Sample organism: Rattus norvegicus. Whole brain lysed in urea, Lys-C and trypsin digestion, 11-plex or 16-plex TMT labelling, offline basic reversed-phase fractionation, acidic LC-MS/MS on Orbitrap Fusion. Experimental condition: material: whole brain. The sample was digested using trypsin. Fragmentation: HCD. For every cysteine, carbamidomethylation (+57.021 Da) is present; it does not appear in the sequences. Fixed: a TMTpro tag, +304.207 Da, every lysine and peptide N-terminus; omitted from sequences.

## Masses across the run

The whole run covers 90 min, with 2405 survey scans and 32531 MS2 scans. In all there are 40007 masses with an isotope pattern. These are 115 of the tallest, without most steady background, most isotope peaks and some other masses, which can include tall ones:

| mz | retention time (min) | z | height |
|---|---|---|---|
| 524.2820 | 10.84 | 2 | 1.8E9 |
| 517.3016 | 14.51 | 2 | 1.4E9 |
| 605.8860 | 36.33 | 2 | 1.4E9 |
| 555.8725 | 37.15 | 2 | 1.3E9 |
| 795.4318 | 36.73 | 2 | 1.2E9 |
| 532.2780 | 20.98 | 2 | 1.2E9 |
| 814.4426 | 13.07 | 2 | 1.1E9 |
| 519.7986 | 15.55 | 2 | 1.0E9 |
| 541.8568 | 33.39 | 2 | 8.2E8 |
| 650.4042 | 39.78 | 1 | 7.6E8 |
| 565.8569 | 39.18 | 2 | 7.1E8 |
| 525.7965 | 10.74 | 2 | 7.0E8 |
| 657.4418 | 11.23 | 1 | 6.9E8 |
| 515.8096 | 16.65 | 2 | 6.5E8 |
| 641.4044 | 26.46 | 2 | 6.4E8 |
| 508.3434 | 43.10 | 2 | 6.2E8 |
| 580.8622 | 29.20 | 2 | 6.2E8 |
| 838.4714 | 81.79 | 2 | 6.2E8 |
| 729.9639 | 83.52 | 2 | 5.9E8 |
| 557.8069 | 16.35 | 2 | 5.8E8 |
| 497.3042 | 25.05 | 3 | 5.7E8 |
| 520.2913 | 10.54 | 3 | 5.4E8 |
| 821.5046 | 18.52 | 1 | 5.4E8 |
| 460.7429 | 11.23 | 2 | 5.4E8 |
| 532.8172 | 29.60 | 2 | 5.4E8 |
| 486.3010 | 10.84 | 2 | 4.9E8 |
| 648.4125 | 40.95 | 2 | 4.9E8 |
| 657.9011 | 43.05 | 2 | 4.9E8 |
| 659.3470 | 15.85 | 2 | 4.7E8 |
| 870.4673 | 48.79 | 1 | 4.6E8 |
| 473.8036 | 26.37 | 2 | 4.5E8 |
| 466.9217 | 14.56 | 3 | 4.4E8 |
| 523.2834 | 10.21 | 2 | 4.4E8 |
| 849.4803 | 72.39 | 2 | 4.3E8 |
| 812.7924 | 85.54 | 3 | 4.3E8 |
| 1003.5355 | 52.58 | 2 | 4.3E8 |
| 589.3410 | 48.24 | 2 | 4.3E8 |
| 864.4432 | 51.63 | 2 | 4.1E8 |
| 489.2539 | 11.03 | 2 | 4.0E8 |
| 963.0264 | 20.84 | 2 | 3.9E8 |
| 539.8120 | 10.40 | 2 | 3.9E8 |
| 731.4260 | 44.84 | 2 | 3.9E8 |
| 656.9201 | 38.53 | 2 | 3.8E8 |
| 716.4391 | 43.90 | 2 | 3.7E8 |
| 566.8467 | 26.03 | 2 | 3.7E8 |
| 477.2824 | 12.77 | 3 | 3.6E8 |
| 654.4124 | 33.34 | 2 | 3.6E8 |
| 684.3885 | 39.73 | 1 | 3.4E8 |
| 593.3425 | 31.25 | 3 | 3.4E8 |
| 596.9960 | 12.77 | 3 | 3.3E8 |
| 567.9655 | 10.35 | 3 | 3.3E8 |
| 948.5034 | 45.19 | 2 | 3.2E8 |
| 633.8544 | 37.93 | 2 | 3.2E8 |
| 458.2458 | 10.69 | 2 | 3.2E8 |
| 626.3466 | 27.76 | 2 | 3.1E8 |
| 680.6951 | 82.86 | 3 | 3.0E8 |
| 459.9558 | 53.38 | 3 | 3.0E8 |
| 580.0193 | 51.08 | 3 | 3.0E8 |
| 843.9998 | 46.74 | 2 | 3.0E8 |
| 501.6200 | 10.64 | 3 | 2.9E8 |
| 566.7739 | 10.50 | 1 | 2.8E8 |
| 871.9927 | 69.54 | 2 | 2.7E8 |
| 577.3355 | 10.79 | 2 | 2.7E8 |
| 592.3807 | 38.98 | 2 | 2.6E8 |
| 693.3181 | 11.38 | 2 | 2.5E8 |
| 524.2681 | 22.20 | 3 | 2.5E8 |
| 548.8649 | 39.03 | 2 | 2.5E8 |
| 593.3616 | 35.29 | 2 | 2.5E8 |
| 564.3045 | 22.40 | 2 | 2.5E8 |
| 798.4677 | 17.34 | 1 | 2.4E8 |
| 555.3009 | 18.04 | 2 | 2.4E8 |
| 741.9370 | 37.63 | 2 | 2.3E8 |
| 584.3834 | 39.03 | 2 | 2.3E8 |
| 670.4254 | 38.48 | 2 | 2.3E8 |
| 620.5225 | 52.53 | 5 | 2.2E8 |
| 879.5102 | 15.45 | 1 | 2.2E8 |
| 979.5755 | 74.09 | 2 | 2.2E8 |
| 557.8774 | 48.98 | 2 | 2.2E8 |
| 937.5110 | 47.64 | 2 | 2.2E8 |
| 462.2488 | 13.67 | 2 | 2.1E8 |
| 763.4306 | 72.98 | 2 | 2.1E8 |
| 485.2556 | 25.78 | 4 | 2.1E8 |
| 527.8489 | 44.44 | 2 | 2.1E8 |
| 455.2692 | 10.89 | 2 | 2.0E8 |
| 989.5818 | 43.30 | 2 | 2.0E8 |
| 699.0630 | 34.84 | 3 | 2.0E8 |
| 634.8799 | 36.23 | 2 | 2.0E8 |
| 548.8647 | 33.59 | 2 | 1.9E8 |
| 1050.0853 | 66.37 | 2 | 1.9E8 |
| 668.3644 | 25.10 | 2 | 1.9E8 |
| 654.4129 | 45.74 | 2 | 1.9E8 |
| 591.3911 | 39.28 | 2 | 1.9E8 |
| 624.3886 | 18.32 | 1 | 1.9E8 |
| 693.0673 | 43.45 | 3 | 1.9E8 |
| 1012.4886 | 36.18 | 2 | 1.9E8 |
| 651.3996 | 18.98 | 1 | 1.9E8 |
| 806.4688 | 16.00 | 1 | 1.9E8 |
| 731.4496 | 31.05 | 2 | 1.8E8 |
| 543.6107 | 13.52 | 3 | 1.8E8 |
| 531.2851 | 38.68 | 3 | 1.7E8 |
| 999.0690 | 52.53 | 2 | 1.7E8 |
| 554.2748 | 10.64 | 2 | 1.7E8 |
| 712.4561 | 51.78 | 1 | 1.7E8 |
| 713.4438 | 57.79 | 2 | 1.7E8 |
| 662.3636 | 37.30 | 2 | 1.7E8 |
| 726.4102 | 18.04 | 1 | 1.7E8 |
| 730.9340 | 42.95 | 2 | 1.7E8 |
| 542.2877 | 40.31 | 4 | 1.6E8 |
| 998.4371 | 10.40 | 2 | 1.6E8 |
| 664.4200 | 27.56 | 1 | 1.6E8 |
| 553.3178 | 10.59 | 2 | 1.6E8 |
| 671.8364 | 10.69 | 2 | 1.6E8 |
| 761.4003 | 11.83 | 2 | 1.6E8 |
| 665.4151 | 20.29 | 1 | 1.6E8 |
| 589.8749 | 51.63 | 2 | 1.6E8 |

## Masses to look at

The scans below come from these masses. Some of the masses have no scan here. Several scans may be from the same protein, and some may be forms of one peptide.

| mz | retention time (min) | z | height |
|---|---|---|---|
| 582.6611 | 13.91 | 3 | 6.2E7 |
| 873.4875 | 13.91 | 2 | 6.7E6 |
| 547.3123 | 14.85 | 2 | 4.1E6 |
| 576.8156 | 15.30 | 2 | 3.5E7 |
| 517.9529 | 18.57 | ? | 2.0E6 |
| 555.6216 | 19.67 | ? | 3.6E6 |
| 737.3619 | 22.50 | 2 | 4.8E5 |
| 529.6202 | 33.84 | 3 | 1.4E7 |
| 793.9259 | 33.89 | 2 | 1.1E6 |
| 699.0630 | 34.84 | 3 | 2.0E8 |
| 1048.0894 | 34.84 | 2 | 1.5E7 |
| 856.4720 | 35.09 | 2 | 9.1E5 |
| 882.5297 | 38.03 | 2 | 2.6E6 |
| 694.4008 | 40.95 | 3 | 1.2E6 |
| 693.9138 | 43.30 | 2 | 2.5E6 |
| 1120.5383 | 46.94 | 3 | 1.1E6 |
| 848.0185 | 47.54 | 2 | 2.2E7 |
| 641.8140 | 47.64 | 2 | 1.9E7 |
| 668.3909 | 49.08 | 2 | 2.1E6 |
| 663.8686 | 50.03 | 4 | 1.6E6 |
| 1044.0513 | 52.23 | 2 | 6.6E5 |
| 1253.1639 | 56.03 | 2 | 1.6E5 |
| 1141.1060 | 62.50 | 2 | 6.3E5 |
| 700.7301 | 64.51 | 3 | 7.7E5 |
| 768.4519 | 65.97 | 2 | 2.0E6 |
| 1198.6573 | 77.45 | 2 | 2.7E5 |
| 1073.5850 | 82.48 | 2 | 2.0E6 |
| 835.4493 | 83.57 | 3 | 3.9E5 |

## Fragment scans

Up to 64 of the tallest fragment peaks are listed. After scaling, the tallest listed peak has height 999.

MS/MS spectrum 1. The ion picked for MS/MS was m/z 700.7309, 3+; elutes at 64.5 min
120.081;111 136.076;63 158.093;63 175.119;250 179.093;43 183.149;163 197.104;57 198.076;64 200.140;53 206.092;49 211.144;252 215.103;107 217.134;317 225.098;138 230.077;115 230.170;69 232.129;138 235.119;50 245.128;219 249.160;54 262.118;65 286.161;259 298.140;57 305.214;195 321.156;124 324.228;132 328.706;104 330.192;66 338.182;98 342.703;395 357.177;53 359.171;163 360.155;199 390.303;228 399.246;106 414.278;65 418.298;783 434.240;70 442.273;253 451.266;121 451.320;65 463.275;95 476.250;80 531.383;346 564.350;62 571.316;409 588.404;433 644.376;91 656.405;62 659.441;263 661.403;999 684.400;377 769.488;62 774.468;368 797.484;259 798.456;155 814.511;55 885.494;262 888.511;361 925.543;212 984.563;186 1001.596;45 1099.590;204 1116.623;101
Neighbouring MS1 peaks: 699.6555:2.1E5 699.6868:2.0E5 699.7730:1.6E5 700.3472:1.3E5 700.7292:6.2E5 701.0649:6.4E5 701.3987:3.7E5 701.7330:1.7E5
Annotated peaks: y1 (175.119); y2 (338.182); y3 (451.266); y4 (564.350); y5 (661.403); y6 (798.456); y7 (885.494); y8 (984.563); y9 (1099.590); b1 (418.298); b2 (531.383); b3 (588.404); b4 (659.441); b5 (774.468); b6 (888.511); b7 (1001.596); b8 (1116.623); y1-NH3 (158.093); y2-NH3 (321.156); y3-NH3 (434.240); y5-NH3 (644.376); a1 (390.303); int(PI-CO) (183.149); int(SH-CO) (197.104); int(PI) (211.144); int(DV) (215.103); int(SH) (225.098); int(DN) (230.077); int(HP) (235.119); int(PII) (324.228); int(LGAD) (357.177); imm. Y (136.076); cleaved tag (305.214)
Candidates, best first:
* ILGADNIDVSHPIIYR - 99%
Source protein: Protein fem-1 homolog B (Fem1b, P0C6P7)

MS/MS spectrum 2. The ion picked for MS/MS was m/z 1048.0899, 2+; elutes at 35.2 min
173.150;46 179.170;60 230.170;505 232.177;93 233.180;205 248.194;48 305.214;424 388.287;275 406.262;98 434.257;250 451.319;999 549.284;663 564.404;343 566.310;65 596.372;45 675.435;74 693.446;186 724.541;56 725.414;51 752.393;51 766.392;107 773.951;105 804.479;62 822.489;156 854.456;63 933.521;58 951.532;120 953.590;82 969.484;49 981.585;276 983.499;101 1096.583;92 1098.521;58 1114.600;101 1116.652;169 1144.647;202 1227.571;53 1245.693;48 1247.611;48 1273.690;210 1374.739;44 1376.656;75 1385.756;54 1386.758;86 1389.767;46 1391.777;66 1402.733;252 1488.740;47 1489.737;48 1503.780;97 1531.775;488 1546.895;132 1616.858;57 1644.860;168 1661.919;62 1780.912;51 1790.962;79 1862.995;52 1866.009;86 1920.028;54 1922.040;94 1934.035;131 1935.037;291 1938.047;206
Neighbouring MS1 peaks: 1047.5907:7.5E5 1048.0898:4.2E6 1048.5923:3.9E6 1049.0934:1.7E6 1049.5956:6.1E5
Annotated peaks: y1 (451.319); y2 (564.404); y3 (693.446); y4 (822.489); y5 (951.532); y6 (1114.600); y7 (1546.895); y7++ (773.951); y8 (1661.919); b1 (434.257); b2 (549.284); b3 (981.585); b4 (1144.647); b5 (1273.690); b6 (1402.733); b7 (1531.775); b7++ (766.392); b8 (1644.860); y3-H2O (675.435); y4-H2O (804.479); y5-H2O (933.521); y6-H2O (1096.583); a1 (406.262); a3 (953.590); a4 (1116.652); a5 (1245.693); a6 (1374.739); a7 (1503.780); a8 (1616.858); int(KY) (596.372); int(KYE) (725.414); int(KYEE) (854.456); cleaved tag (305.214)
Candidates, best first:
* EDKYEEEIK - 99%
Source protein: Tropomyosin alpha-3 chain (Tpm3, Q63610) (or a close relative)

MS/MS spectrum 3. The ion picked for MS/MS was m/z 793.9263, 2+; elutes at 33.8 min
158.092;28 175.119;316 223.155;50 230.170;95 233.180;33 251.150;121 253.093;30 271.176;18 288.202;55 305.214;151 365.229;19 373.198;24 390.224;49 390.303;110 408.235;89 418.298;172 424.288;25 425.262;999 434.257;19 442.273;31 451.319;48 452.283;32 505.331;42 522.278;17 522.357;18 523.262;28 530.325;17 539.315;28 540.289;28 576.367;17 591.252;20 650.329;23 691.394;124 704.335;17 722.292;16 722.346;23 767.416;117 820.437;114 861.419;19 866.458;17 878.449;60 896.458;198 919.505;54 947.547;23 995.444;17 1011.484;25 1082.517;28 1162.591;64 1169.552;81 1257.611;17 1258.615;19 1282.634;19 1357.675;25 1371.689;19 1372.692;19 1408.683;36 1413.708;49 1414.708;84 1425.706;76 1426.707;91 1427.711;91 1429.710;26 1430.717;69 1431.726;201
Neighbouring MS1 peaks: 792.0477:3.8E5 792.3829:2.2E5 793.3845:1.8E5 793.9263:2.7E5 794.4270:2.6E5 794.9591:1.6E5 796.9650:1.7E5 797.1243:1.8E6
Annotated peaks: y1 (175.119); y2 (288.202); y3 (425.262); y4 (540.289); y6 (767.416); y7 (896.458); y8 (1011.484); y9 (1082.517); y10 (1169.552); b1 (418.298); b2 (505.331); b3 (576.367); b4 (691.394); b5 (820.437); b6 (919.505); b8 (1162.591); b9++ (650.329); y1-NH3 (158.092); y2-NH3 (271.176); y3-NH3 (408.235); y4-H2O (522.278); y4-NH3 (523.262); y7-H2O (878.449); b9-NH3 (1282.634); a1 (390.303); int(HL-CO) (223.155); int(HL) (251.150); int(DH) (253.093); cleaved tag (305.214)
Candidates, best first:
* LSADEVQDHLR - 99%
Source protein: Ketimine reductase mu-crystallin (Crym, Q9QYU4)

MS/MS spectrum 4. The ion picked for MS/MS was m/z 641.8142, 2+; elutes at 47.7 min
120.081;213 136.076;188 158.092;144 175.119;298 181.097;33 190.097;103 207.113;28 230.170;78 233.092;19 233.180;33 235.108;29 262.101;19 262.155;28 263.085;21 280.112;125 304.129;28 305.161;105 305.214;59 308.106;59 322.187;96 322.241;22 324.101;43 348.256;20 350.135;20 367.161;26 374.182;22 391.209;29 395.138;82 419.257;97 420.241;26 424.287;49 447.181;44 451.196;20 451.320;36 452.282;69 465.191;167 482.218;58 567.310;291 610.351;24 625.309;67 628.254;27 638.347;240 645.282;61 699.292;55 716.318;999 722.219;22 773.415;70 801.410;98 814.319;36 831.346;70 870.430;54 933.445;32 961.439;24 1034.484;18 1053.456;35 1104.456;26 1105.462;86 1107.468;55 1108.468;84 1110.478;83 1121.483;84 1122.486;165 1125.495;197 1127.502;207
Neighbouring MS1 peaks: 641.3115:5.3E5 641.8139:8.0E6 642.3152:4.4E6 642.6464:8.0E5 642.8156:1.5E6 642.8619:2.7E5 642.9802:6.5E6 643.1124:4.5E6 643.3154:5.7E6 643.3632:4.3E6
Annotated peaks: y1 (175.119); y2 (322.187); y3 (482.218); y4 (645.282); y5 (716.318); y6 (831.346); b1 (452.282); b2 (567.310); b3 (638.347); b4 (801.410); b5 (961.439); y1-NH3 (158.092); y2-NH3 (305.161); y3-NH3 (465.191); y4-NH3 (628.254); y5-NH3 (699.292); y6-NH3 (814.319); a1 (424.287); a3 (610.351); a4 (773.415); a5 (933.445); int(AY-CO) (207.113); int(AY) (235.108); int(CF-CO) (280.112); int(CF) (308.106); int(YC) (324.101); int(DAY) (350.135); int(AYC) (395.138); imm. F (120.081); imm. Y (136.076); cleaved tag (305.214)
Candidates, best first:
* FDAYCFR - 99%
Source protein: Neurocan core protein (Ncan, P55067)

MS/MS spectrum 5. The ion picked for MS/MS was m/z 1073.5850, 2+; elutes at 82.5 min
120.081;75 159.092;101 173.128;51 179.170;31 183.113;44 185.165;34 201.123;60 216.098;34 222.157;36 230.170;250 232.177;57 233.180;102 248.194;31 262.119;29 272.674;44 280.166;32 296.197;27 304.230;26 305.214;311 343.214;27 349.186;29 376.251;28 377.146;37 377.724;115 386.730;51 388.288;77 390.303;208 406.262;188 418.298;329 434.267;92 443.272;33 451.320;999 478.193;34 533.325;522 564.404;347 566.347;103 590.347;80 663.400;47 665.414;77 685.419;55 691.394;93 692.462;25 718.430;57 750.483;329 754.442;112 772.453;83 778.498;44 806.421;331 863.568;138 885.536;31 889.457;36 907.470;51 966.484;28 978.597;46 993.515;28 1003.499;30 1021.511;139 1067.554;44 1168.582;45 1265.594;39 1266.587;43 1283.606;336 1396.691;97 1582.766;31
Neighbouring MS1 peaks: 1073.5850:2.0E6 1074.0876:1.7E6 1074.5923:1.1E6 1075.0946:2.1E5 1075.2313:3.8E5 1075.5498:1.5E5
Annotated peaks: y1 (451.320); y2 (564.404); y3 (750.483); y4 (863.568); y5 (978.597); b1 (418.298); b2 (533.325); b3 (590.347); b4 (691.394); b5 (806.421); b6 (907.470); b7 (1021.511); b8 (1168.582); b9 (1283.606); b10 (1396.691); b11 (1582.766); b6-H2O (889.457); b7-H2O (1003.499); b9-H2O (1265.594); b9-NH3 (1266.587); a1 (390.303); a4 (663.400); a7 (993.515); int(TN) (216.098); int(NF) (262.119); int(NFD) (377.146); int(DTNF) (478.193); imm. F (120.081); imm. W (159.092); cleaved tag (305.214)
Candidates, best first:
* LDGTDTNFDIWIK - 99%
Source protein: Protein SGT1 homolog (Sugt1, B0BN85)

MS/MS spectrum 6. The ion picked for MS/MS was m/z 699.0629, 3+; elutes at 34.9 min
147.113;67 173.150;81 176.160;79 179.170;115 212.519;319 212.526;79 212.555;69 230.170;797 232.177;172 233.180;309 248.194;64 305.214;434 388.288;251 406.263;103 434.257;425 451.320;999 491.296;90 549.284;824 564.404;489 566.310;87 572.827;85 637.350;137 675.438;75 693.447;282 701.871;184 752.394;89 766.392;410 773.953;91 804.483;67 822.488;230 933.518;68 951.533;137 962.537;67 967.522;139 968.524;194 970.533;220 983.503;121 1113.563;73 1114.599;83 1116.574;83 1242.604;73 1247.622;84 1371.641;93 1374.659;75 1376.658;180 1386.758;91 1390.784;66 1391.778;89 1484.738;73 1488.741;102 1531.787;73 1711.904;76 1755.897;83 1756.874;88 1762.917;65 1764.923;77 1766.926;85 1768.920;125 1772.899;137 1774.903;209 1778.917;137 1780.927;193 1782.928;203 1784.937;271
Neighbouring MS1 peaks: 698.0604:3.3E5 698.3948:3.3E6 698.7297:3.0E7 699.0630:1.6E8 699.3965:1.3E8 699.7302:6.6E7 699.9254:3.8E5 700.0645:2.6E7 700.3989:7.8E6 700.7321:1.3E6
Same neutral mass as scan 2, in a different charge state and at about the same time. Shared peaks include scan 2's b7++, y1, y2, y3, y4, y5, y6 and y7++.
Annotated peaks: y1 (451.320); y2 (564.404); y3 (693.447); y4 (822.488); y5 (951.533); y6 (1114.599); y7++ (773.953); b1 (434.257); b2 (549.284); b3++ (491.296); b4++ (572.827); b5++ (637.350); b6++ (701.871); b7 (1531.787); b7++ (766.392); y3-H2O (675.438); y4-H2O (804.483); y5-H2O (933.518); a1 (406.263); cleaved tag (305.214)
Candidates, best first:
* EDKYEEEIK - 99%
Source protein: Tropomyosin alpha-3 chain (Tpm3, Q63610) (or a close relative)

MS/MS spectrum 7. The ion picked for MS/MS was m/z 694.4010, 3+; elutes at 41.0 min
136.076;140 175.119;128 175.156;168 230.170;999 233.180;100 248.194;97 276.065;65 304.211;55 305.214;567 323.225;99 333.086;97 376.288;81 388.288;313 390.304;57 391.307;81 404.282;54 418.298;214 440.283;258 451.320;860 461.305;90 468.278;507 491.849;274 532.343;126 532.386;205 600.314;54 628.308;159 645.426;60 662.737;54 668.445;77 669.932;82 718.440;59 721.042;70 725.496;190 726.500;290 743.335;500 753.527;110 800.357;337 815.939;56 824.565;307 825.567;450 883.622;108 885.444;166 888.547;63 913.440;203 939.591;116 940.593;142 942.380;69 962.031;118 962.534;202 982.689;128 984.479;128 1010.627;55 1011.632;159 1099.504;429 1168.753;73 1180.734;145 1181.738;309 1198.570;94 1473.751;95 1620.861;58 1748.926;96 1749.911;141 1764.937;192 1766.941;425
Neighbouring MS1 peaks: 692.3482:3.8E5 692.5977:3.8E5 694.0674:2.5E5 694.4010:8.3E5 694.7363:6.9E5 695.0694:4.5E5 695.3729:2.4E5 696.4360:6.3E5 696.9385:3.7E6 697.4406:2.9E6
Annotated peaks: y1 (451.320); y2 (883.622); y3 (982.689); y3++ (491.849); y5 (1168.753); y7++ (669.932); b1 (468.278); b2 (628.308); b3 (743.335); b4 (800.357); b5 (913.440); b6 (984.479); b7 (1099.504); b8 (1198.570); b9++ (815.939); y8-H2O++ (718.440); a1 (440.283); a2 (600.314); a5 (885.444); int(CDG) (333.086); imm. Y (136.076); cleaved tag (305.214)
Candidates, best first:
* YCDGIADVKK - 99%
Source protein: Protein SGT1 homolog (Sugt1, B0BN85)

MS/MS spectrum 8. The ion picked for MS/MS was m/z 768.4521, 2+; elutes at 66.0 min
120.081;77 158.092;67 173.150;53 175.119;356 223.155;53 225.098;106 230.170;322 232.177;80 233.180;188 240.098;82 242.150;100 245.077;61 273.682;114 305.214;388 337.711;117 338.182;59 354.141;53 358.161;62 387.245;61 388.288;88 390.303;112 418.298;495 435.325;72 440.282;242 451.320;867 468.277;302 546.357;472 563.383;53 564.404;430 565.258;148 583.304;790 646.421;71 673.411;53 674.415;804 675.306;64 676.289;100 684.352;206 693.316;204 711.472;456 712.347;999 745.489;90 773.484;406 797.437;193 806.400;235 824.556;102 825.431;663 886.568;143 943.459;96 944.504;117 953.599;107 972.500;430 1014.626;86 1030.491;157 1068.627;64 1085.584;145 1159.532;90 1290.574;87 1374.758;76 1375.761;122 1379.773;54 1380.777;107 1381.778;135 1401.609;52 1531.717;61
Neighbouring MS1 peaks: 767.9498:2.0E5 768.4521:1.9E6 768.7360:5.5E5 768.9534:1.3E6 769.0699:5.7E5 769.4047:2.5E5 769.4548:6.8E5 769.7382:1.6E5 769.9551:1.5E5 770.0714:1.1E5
Annotated peaks: y1 (451.320); y2 (564.404); y3 (711.472); y4 (824.556); y5 (953.599); y6 (1068.627); b1 (468.277); b2 (583.304); b3 (712.347); b4 (825.431); b5 (972.500); b6 (1085.584); a1 (440.282); a3 (684.352); a4 (797.437); a5 (944.504); int(DE) (245.077); int(DEI) (358.161); imm. F (120.081); cleaved tag (305.214)
Candidates, best first:
* YDEIFLK - 99%
Source protein: Epidermal growth factor receptor pathway substrate 15 (Eps15, A0A8I5YC99)
Further peaks fit a co-eluting peptide: LQQVLQMESHIQSTSDR, 3+, precursor 768.74. Ions: y1 (175.119); b2 (546.357); y5 (565.258); b3 (674.415); y6 (693.316); b4 (773.484); y7 (806.400); b5 (886.568); y8 (943.459); b6 (1014.626); y9 (1030.491); y10 (1159.532); y11 (1290.574); y13 (1531.717)

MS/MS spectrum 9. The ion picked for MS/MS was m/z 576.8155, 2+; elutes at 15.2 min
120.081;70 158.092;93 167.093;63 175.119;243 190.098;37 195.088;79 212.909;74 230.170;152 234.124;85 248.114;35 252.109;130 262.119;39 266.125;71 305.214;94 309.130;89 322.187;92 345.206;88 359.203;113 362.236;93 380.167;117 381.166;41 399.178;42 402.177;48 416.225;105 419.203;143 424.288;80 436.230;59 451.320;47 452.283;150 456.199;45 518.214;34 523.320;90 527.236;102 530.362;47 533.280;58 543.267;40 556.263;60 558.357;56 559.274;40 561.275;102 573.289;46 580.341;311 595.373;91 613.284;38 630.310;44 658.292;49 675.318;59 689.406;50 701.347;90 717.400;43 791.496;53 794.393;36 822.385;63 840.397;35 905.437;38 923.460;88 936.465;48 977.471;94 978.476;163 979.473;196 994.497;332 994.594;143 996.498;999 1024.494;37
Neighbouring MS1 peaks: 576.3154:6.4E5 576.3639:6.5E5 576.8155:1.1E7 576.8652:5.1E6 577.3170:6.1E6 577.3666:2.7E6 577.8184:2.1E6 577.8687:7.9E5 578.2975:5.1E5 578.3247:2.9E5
Annotated peaks: y1 (175.119); y2 (322.187); y3 (436.230); y4 (573.289); y5 (630.310); y6 (701.347); b1 (452.283); b2 (523.320); b3 (580.341); b4 (717.400); b4++ (359.203); b5++ (416.225); y1-NH3 (158.092); y3-NH3 (419.203); y4-NH3 (556.263); y5-NH3 (613.284); a1 (424.288); a4 (689.406); int(AGH) (266.125); int(GHN) (309.130); int(AGHN) (380.167); int(HNF) (399.178); int(GHNF) (456.199); imm. F (120.081); cleaved tag (305.214)
Candidates, best first:
* FAGHNFR - 99%
Source protein: Gamma-enolase (Eno2, P07323)

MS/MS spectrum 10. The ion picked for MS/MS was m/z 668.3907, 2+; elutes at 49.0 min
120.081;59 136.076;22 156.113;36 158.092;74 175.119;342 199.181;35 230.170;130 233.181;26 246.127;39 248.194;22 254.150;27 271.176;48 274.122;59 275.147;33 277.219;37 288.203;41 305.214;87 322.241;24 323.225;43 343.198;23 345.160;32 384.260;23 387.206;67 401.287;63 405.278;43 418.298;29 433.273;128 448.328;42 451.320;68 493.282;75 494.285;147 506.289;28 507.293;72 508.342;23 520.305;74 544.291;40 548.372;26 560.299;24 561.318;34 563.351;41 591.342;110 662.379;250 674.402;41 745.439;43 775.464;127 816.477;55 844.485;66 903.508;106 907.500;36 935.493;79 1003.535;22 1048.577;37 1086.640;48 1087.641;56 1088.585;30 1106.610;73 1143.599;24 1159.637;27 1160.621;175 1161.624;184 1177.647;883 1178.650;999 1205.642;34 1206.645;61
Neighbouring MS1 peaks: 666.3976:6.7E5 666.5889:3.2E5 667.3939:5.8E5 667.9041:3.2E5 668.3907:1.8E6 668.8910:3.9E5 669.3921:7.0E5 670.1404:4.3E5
Annotated peaks: y1 (175.119); y2 (288.203); y3 (401.287); y4 (561.318); y5 (674.402); y6 (745.439); y7 (816.477); y8 (903.508); b1 (433.273); b2 (520.305); b3 (591.342); b4 (662.379); b5 (775.464); b6 (935.493); b7 (1048.577); y1-NH3 (158.092); y2-NH3 (271.176); y3-NH3 (384.260); y4-NH3 (544.291); a1 (405.278); a3 (563.351); a6 (907.500); int(SAAL) (343.198); int(ALC) (345.160); int(LCL) (387.206); cleaved tag (305.214)
Candidates, best first:
* QSAALCLLR - 99%
Source protein: AP-2 complex subunit alpha-2 (Ap2a2, P18484)

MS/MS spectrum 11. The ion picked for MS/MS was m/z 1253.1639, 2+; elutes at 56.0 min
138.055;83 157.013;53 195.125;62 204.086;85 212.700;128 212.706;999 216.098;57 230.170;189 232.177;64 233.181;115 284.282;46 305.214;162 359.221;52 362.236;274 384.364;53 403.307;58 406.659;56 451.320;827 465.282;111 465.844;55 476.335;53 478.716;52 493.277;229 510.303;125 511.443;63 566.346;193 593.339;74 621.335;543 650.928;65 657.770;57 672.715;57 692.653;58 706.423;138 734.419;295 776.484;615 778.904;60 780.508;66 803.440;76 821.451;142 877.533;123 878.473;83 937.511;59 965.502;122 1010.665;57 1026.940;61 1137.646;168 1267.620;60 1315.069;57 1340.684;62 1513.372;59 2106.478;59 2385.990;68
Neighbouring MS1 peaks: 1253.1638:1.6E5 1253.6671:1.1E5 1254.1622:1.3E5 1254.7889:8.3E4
Annotated peaks: y1 (451.320); y2 (566.346); y4 (776.484); y5 (877.533); y7 (1137.646); b1 (362.236); b2 (493.277); b3 (621.335); b4 (734.419); b5 (821.451); b6 (878.473); b7 (965.502); b10 (1267.620); b5-H2O (803.440); a2 (465.282); a3 (593.339); a4 (706.423); a7 (937.511); int(NT) (216.098); cleaved tag (305.214)
Candidates, best first:
* GMQLSGSTSNTPYTPLDK - 99%
Source protein: Bridge-like lipid transfer protein family member 1 (Bltp1, F1LVK0)

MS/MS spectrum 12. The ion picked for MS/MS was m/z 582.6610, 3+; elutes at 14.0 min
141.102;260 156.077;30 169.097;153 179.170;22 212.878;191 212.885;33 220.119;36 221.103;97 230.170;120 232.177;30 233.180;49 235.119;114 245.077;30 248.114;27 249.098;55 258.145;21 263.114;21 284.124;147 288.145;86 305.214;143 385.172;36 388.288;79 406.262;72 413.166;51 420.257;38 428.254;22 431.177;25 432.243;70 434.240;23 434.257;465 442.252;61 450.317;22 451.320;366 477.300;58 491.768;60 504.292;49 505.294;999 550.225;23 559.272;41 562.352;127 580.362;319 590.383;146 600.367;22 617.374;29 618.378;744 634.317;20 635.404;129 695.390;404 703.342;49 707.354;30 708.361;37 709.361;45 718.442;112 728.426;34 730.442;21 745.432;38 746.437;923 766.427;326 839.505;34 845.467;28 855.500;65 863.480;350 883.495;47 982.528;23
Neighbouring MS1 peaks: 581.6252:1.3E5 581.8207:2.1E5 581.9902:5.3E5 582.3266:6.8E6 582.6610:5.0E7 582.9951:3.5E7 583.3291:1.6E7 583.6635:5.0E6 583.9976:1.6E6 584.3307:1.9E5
Annotated peaks: y1 (451.320); y2 (580.362); y3 (695.390); y4 (766.427); y5 (863.480); y5++ (432.243); b1 (434.257); b2 (505.294); b3 (618.378); b4 (746.437); b5 (883.495); b5++ (442.252); y2-H2O (562.352); y5-H2O (845.467); y6-H2O (982.528); y6-H2O++ (491.768); b3-H2O (600.367); b4-H2O (728.426); a1 (406.262); a2 (477.300); a3 (590.383); a4 (718.442); a5 (855.500); int(PA-CO) (141.102); int(PA) (169.097); int(HP) (235.119); int(DE) (245.077); int(PAD) (284.124); int(PADE) (413.166); cleaved tag (305.214)
Candidates, best first:
* EAIQHPADEK - 99%
Source protein: Fam49b protein (Cyrib, B2GUZ9)

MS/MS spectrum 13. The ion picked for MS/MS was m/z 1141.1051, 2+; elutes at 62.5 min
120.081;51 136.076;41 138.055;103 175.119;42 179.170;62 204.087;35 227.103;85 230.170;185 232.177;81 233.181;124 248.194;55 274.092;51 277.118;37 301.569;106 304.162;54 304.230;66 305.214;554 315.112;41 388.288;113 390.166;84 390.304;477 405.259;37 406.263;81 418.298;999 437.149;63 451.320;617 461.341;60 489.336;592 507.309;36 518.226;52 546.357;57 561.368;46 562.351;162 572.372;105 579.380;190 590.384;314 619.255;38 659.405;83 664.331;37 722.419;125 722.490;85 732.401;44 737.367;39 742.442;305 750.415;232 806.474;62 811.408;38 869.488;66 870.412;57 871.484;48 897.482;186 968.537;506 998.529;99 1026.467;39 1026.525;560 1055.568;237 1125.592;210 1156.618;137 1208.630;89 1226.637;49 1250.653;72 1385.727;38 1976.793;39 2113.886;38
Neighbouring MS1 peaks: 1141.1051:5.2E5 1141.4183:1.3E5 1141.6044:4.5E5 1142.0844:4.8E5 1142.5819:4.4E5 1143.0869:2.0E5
Annotated peaks: y1 (451.320); y2 (579.380); y3 (742.442); y4 (871.484); y5 (968.537); y6 (1055.568); y7 (1156.618); b1 (418.298); b2 (489.336); b3 (590.384); b4 (750.415); b5 (897.482); b6 (1026.525); b7 (1125.592); b8 (1226.637); y2-H2O (561.368); y2-NH3 (562.351); b3-H2O (572.372); b4-H2O (732.401); b8-H2O (1208.630); a1 (390.304); a2 (461.341); a4 (722.419); a5 (869.488); a6 (998.529); int(PE) (227.103); int(FE) (277.118); int(PEY) (390.166); int(CFE) (437.149); int(PEYQ) (518.226); imm. F (120.081); imm. Y (136.076); cleaved tag (305.214)
Candidates, best first:
* LATCFEVTSPEYQK - 99%
Source protein: Alsin (Als2, P0C5Y8)

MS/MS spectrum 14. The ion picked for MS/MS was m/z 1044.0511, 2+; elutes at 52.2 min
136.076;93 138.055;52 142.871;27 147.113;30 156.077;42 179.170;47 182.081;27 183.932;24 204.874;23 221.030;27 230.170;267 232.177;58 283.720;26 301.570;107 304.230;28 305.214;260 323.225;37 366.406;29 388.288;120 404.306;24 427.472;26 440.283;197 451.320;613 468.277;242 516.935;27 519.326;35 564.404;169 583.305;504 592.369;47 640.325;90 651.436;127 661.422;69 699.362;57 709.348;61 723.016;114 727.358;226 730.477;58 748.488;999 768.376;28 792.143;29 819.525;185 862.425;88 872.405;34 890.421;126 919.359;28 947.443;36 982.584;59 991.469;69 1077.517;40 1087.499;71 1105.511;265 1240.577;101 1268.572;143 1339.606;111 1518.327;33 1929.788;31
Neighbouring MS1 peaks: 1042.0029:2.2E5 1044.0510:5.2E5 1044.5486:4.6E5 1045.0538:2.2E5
Annotated peaks: y1 (451.320); y2 (564.404); y3 (651.436); y4 (748.488); y5 (819.525); y6 (982.584); b1 (468.277); b2 (583.305); b3 (640.325); b4 (727.358); b5 (890.421); b6 (991.469); b7 (1105.511); b8 (1268.572); b9 (1339.606); y4-H2O (730.477); b4-H2O (709.348); b5-H2O (872.405); b7-H2O (1087.499); a1 (440.283); a4 (699.362); a5 (862.425); a7 (1077.517); a8 (1240.577); imm. Y (136.076); cleaved tag (305.214)
Candidates, best first:
* YDGSYTNYAPSLK - 99%
Source protein: Ig-like domain-containing protein (A0ABK0LH71)

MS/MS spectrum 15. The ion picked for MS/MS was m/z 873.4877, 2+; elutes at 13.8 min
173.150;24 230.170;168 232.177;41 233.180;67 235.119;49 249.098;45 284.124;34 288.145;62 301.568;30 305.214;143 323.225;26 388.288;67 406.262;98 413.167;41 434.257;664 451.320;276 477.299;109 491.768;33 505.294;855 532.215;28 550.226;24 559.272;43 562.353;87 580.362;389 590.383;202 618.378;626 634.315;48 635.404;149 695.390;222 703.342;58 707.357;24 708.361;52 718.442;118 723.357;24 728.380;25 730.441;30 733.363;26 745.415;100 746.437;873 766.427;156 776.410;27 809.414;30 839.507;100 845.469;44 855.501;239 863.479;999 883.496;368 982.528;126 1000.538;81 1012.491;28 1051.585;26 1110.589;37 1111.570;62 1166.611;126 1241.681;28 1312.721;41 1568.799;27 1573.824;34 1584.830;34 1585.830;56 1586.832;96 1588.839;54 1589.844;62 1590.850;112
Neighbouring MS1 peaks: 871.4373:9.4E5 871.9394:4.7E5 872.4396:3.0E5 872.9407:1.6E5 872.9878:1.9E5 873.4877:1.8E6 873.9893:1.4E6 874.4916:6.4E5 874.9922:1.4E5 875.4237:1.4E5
The same neutral mass as scan 12, in a different charge state and at about the same time. The peaks in common include that scan's b3, b4, b5, y1, y2, y3, y4 and y5.
Annotated peaks: y1 (451.320); y2 (580.362); y3 (695.390); y4 (766.427); y5 (863.479); y6 (1000.538); y8 (1241.681); y9 (1312.721); b1 (434.257); b2 (505.294); b3 (618.378); b4 (746.437); b5 (883.496); b7 (1051.585); b8 (1166.611); y2-H2O (562.353); y5-H2O (845.469); y6-H2O (982.528); y6-H2O++ (491.768); y7-H2O (1110.589); y7-NH3 (1111.570); a1 (406.262); a2 (477.299); a3 (590.383); a4 (718.442); a5 (855.501); int(HP) (235.119); int(PAD) (284.124); int(PADE) (413.167); cleaved tag (305.214)
Candidates, best first:
* EAIQHPADEK - 99%
Source protein: Fam49b protein (Cyrib, B2GUZ9)

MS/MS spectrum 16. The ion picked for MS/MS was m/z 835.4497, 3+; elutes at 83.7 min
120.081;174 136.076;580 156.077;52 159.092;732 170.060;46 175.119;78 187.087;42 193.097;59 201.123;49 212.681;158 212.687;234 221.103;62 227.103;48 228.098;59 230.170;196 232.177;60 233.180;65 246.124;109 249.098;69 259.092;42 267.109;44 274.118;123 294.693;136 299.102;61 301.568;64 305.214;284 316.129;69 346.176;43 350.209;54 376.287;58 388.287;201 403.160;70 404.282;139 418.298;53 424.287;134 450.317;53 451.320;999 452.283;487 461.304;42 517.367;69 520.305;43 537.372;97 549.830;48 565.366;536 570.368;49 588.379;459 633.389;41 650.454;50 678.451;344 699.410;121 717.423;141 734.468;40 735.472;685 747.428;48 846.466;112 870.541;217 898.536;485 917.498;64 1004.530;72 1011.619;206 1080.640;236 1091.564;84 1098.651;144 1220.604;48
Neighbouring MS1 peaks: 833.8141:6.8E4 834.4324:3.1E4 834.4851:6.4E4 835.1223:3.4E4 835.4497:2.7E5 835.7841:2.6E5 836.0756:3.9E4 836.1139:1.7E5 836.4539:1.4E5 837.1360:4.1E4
Annotated peaks: y1 (451.320); y2 (588.379); y2++ (294.693); y3 (717.423); y4 (846.466); y5 (917.498); y6 (1004.530); y7 (1091.564); y8 (1220.604); b1 (452.283); b2 (565.366); b3 (678.451); b4 (735.472); b5 (898.536); b6 (1011.619); b7 (1098.651); y2-H2O (570.368); y3-H2O (699.410); y3-H2O++ (350.209); b7-H2O (1080.640); a1 (424.287); a2 (537.372); a3 (650.454); a5 (870.541); int(LS) (201.123); int(SW-CO) (246.124); int(EH-H2O) (249.098); int(EE) (259.092); int(EH) (267.109); int(SW) (274.118); int(WE) (316.129); int(SWE) (403.160); imm. F (120.081); imm. Y (136.076); imm. W (159.092); cleaved tag (305.214)
Candidates, best first:
* FLLGYLSWESSAEEHK - 99%
Source protein: TBC1 domain family member 17 (Tbc1d17, A6JAS9)

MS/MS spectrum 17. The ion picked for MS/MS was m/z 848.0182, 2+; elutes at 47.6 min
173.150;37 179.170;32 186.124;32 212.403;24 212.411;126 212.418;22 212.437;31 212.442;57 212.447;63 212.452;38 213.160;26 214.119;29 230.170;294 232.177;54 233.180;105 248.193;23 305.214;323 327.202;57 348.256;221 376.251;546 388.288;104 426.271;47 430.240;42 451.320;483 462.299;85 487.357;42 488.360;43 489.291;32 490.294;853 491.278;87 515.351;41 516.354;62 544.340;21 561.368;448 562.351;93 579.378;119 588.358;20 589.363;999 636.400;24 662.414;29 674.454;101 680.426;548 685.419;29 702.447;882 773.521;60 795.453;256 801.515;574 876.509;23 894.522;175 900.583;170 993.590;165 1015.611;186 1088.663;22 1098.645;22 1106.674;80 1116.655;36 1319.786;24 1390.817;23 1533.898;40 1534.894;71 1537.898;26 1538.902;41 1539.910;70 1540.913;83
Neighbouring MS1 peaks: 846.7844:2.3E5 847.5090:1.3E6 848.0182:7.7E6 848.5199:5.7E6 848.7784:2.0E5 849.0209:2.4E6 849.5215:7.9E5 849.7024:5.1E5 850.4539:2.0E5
Annotated peaks: y1 (451.320); y2 (579.378); y3 (680.426); y4 (795.453); y5 (894.522); y6 (993.590); y7 (1106.674); y9 (1319.786); b1 (376.251); b2 (490.294); b3 (589.363); b4 (702.447); b5 (801.515); b6 (900.583); b7 (1015.611); b8 (1116.655); y2-NH3 (562.351); y3-H2O (662.414); y5-H2O (876.509); y7-H2O (1088.663); b4-NH3 (685.419); b8-H2O (1098.645); a1 (348.256); a2 (462.299); a3 (561.368); a4 (674.454); a5 (773.521); int(NV-CO) (186.124); int(VI) (213.160); int(NV) (214.119); int(NVI) (327.202); int(NVIV) (426.271); cleaved tag (305.214)
Candidates, best first:
* ANVIVVDTQK - 99%
Source protein: Long-chain-fatty-acid--CoA ligase ACSBG1 (Acsbg1, Q924N5)

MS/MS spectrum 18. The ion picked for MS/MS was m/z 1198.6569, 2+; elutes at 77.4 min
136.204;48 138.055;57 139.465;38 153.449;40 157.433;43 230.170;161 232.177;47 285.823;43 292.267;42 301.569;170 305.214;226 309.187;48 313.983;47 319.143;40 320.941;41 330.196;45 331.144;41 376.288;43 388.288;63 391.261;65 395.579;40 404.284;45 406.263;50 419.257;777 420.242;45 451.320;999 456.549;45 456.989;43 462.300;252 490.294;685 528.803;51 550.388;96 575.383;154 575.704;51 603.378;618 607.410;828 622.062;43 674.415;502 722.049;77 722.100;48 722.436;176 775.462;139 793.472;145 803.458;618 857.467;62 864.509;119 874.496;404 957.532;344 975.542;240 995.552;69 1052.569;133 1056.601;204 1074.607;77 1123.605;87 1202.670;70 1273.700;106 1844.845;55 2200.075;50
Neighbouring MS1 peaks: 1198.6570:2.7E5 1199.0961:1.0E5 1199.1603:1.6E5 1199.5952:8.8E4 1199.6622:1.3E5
Annotated peaks: y1 (451.320); y2 (550.388); y3 (607.410); y4 (722.436); y5 (793.472); y6 (864.509); y7 (995.552); y8 (1052.569); y9 (1123.605); b1 (419.257); b2 (490.294); b3 (603.378); b4 (674.415); b5 (803.458); b6 (874.496); b7 (975.542); b8 (1074.607); b9 (1202.670); b10 (1273.700); y5-H2O (775.462); b6-NH3 (857.467); b7-H2O (957.532); b8-H2O (1056.601); a1 (391.261); a2 (462.300); a3 (575.383); int(AAGM) (331.144); cleaved tag (305.214)
Candidates, best first:
* NALAEATVQAAGMAADGVK - 99%
Source protein: Vacuolar protein sorting 13 homolog A (Vps13a, A0A8I5ZVN0)

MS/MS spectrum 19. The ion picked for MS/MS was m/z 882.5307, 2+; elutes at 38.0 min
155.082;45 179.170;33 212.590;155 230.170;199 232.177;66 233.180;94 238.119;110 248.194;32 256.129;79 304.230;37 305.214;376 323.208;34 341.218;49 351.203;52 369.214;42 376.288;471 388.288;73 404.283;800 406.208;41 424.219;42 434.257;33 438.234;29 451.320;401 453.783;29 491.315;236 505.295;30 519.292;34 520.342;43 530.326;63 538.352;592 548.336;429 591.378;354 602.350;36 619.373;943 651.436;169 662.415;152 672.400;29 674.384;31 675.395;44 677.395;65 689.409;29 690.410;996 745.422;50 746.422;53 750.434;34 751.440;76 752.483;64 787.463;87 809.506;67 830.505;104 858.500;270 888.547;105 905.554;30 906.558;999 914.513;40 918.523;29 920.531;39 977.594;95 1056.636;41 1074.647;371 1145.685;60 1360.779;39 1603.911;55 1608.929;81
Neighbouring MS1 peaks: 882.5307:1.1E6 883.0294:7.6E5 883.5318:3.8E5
Annotated peaks: y1 (451.320); y2 (538.352); y3 (651.436); y4 (752.483); y5 (809.506); y6 (906.558); y6++ (453.783); y7 (977.594); y8 (1074.647); y9 (1145.685); y12 (1360.779); b1 (404.283); b2 (491.315); b3 (548.336); b4 (619.373); b5 (690.410); b6 (787.463); b7 (858.500); y6-H2O (888.547); y8-H2O (1056.636); b3-H2O (530.326); b5-H2O (672.400); a1 (376.288); a3 (520.342); a4 (591.378); a5 (662.415); a7 (830.505); int(PG) (155.082); int(PGT-H2O) (238.119); int(PGT) (256.129); int(PGTI) (369.214); int(PAPGT) (424.219); cleaved tag (305.214)
Candidates, best first:
* VSGAAPAPGTISK - 99%
Source protein: Interleukin-1 receptor accessory protein (Il1rap, D1M8S3)

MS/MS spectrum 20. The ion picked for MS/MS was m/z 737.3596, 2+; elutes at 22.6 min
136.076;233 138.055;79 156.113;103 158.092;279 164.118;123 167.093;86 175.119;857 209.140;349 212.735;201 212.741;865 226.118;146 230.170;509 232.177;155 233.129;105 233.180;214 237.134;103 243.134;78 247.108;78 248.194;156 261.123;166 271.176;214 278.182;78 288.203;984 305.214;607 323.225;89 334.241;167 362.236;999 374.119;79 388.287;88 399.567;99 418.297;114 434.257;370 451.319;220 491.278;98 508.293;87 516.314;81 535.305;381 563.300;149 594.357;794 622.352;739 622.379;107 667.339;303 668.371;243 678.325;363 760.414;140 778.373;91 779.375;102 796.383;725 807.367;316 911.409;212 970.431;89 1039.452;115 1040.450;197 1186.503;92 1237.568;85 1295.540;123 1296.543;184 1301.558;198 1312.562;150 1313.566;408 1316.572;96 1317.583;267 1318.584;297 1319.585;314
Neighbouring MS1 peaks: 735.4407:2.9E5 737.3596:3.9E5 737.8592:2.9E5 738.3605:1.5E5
Annotated peaks: y1 (175.119); y2 (288.203); y5 (667.339); y6 (796.383); y7 (911.409); y8 (1040.450); b1 (434.257); b2 (563.300); b3 (678.325); b4 (807.367); b5 (970.431); b7 (1186.503); y1-NH3 (158.092); y2-NH3 (271.176); y6-H2O (778.373); b6-H2O (1039.452); a2 (535.305); a4 (779.375); int(EDE) (374.119); imm. Y (136.076); cleaved tag (305.214)
Candidates, best first:
* EEDEYSELR - 90%
Source protein: MCC regulator of WNT signaling pathway (Mcc, A0A0G2K6G7)

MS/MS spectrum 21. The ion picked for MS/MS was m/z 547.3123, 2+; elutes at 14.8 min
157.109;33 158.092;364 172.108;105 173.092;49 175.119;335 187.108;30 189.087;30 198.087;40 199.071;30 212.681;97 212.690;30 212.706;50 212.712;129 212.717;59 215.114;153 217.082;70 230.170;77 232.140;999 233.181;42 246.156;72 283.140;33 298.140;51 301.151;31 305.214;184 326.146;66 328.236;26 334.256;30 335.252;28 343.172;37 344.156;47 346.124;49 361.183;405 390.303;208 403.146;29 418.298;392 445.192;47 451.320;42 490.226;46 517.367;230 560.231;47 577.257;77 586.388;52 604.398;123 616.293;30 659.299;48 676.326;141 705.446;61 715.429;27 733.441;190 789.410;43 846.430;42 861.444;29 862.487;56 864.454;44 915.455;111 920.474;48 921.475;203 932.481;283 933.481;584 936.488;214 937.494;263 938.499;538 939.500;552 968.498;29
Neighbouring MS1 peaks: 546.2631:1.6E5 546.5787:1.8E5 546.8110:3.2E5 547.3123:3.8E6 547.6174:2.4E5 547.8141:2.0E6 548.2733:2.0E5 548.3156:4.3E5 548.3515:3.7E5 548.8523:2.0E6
Annotated peaks: y1 (175.119); y2 (232.140); y3 (361.183); y4 (490.226); y5 (577.257); y6 (676.326); b1 (418.298); b2 (517.367); b3 (604.398); b4 (733.441); b5 (862.487); y1-H2O (157.109); y1-NH3 (158.092); y2-NH3 (215.114); y3-H2O (343.172); y3-NH3 (344.156); y5-NH3 (560.231); y6-NH3 (659.299); b3-H2O (586.388); b4-H2O (715.429); a1 (390.303); a4 (705.446); int(VS) (187.108); int(SE-CO) (189.087); int(SE-H2O) (199.071); int(SE) (217.082); int(SEE) (346.124); int(SEEG) (403.146); int(VSEE) (445.192); cleaved tag (305.214)
Candidates, best first:
* IVSEEGR - 99%
Source protein: Voltage-gated potassium channel subunit beta-1 (Kcnab1, A0A8I6AJY2)

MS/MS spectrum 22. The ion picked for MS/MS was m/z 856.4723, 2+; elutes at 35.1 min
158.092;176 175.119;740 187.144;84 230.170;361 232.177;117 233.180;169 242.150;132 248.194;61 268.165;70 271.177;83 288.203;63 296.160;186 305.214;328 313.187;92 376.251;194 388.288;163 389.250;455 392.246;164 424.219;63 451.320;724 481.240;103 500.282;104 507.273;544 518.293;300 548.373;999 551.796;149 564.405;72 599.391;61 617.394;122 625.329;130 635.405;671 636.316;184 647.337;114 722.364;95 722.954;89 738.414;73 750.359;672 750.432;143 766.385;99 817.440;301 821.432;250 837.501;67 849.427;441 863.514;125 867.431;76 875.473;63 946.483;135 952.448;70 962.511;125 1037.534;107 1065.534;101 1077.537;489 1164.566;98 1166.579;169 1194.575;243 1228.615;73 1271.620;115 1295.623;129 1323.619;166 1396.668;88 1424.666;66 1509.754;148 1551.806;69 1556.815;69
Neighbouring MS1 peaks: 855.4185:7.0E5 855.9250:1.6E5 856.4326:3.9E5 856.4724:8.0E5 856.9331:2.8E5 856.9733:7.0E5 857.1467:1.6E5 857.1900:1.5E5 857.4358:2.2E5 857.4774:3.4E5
Annotated peaks: y1 (451.320); y2 (548.373); y3 (635.405); y4 (750.432); y5 (863.514); b1 (392.246); b2 (507.273); b3 (636.316); b4 (750.359); b5 (849.427); b6 (962.511); b7 (1077.537); b8 (1164.566); y3-H2O (617.394); a4 (722.364); a5 (821.432); cleaved tag (305.214)
Candidates, best first:
* SDENVLDSPK - 99%
Source protein: Bridge-like lipid transfer protein family member 1 (Bltp1, F1LVK0)

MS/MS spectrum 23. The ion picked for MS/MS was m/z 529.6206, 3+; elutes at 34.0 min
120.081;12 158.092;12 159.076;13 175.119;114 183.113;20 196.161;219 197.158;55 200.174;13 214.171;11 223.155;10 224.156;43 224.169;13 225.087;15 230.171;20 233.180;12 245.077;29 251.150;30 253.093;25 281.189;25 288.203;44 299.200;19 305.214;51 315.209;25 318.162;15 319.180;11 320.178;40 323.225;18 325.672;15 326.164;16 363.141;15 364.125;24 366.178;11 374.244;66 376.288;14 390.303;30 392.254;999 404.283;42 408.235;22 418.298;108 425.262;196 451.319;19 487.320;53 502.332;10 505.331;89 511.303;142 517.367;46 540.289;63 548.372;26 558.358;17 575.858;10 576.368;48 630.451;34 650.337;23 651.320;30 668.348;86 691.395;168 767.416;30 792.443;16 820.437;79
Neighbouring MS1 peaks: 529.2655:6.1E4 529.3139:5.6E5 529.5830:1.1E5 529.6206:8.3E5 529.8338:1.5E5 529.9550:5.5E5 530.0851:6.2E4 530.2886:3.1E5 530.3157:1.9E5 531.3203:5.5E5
Same neutral mass as scan 3, in a different charge state and at about the same time. The peaks in common include that scan's b3, b4, b5, y1, y2, y3, y4 and y6.
Annotated peaks: y1 (175.119); y2 (288.203); y3 (425.262); y4 (540.289); y5 (668.348); y6 (767.416); b1 (418.298); b2 (505.331); b3 (576.368); b4 (691.395); b5 (820.437); y1-NH3 (158.092); y3-NH3 (408.235); y5-NH3 (651.320); y5-H2O++ (325.672); y5-NH3++ (326.164); b2-H2O (487.320); b3-H2O (558.358); a1 (390.303); a3 (548.372); a5 (792.443); int(DHL) (366.178); cleaved tag (305.214)
Candidates, best first:
* LSADEVQDHLR - 99%
Source protein: Ketimine reductase mu-crystallin (Crym, Q9QYU4)

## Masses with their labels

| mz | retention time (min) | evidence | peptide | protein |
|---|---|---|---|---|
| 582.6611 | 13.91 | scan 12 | EAIQHPADEK | Cyrib |
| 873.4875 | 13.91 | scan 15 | EAIQHPADEK | Cyrib |
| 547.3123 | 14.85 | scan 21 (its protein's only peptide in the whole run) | IVSEEGR | Kcnab1 (rests on one peptide) |
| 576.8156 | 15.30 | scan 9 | FAGHNFR | Eno2 |
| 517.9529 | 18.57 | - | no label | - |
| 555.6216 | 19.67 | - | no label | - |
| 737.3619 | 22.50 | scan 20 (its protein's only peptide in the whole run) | EEDEYSELR | Mcc (rests on one peptide) |
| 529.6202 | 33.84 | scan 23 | LSADEVQDHLR | Crym |
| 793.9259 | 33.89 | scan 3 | LSADEVQDHLR | Crym |
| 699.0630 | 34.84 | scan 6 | EDKYEEEIK | Tpm3 (or a close relative) |
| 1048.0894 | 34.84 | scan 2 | EDKYEEEIK | Tpm3 (or a close relative) |
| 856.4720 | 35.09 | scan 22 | SDENVLDSPK | Bltp1 |
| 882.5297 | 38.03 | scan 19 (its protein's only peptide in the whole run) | VSGAAPAPGTISK | Il1rap (rests on one peptide) |
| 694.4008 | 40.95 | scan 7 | YCDGIADVKK | Sugt1 |
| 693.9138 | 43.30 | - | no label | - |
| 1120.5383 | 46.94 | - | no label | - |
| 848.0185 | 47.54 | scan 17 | ANVIVVDTQK | Acsbg1 |
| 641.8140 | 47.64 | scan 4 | FDAYCFR | Ncan |
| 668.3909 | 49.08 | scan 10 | QSAALCLLR | Ap2a2 |
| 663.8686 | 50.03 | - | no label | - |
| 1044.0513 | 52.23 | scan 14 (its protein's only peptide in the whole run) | YDGSYTNYAPSLK | Ig-like domain-containing protein (A0ABK0LH71) (rests on one peptide) |
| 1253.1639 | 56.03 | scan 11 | GMQLSGSTSNTPYTPLDK | Bltp1 |
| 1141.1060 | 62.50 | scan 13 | LATCFEVTSPEYQK | Als2 |
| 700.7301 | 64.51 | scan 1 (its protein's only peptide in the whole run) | ILGADNIDVSHPIIYR | Fem1b (rests on one peptide) |
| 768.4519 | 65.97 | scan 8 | YDEIFLK | Eps15 |
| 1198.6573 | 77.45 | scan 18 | NALAEATVQAAGMAADGVK | Vps13a |
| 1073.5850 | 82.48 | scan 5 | LDGTDTNFDIWIK | Sugt1 |
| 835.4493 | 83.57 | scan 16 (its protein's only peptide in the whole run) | FLLGYLSWESSAEEHK | Tbc1d17 (rests on one peptide) |

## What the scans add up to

- Scans 5 and 7: 2 peptides of Protein SGT1 homolog (Sugt1, B0BN85). These scans cover residues 61-70 and 108-120 of its 336 residues.
- Scans 11 and 22: 2 peptides of Bridge-like lipid transfer protein family member 1 (Bltp1, F1LVK0). These scans cover residues 1348-1357 and 1572-1589 of its 5042 residues.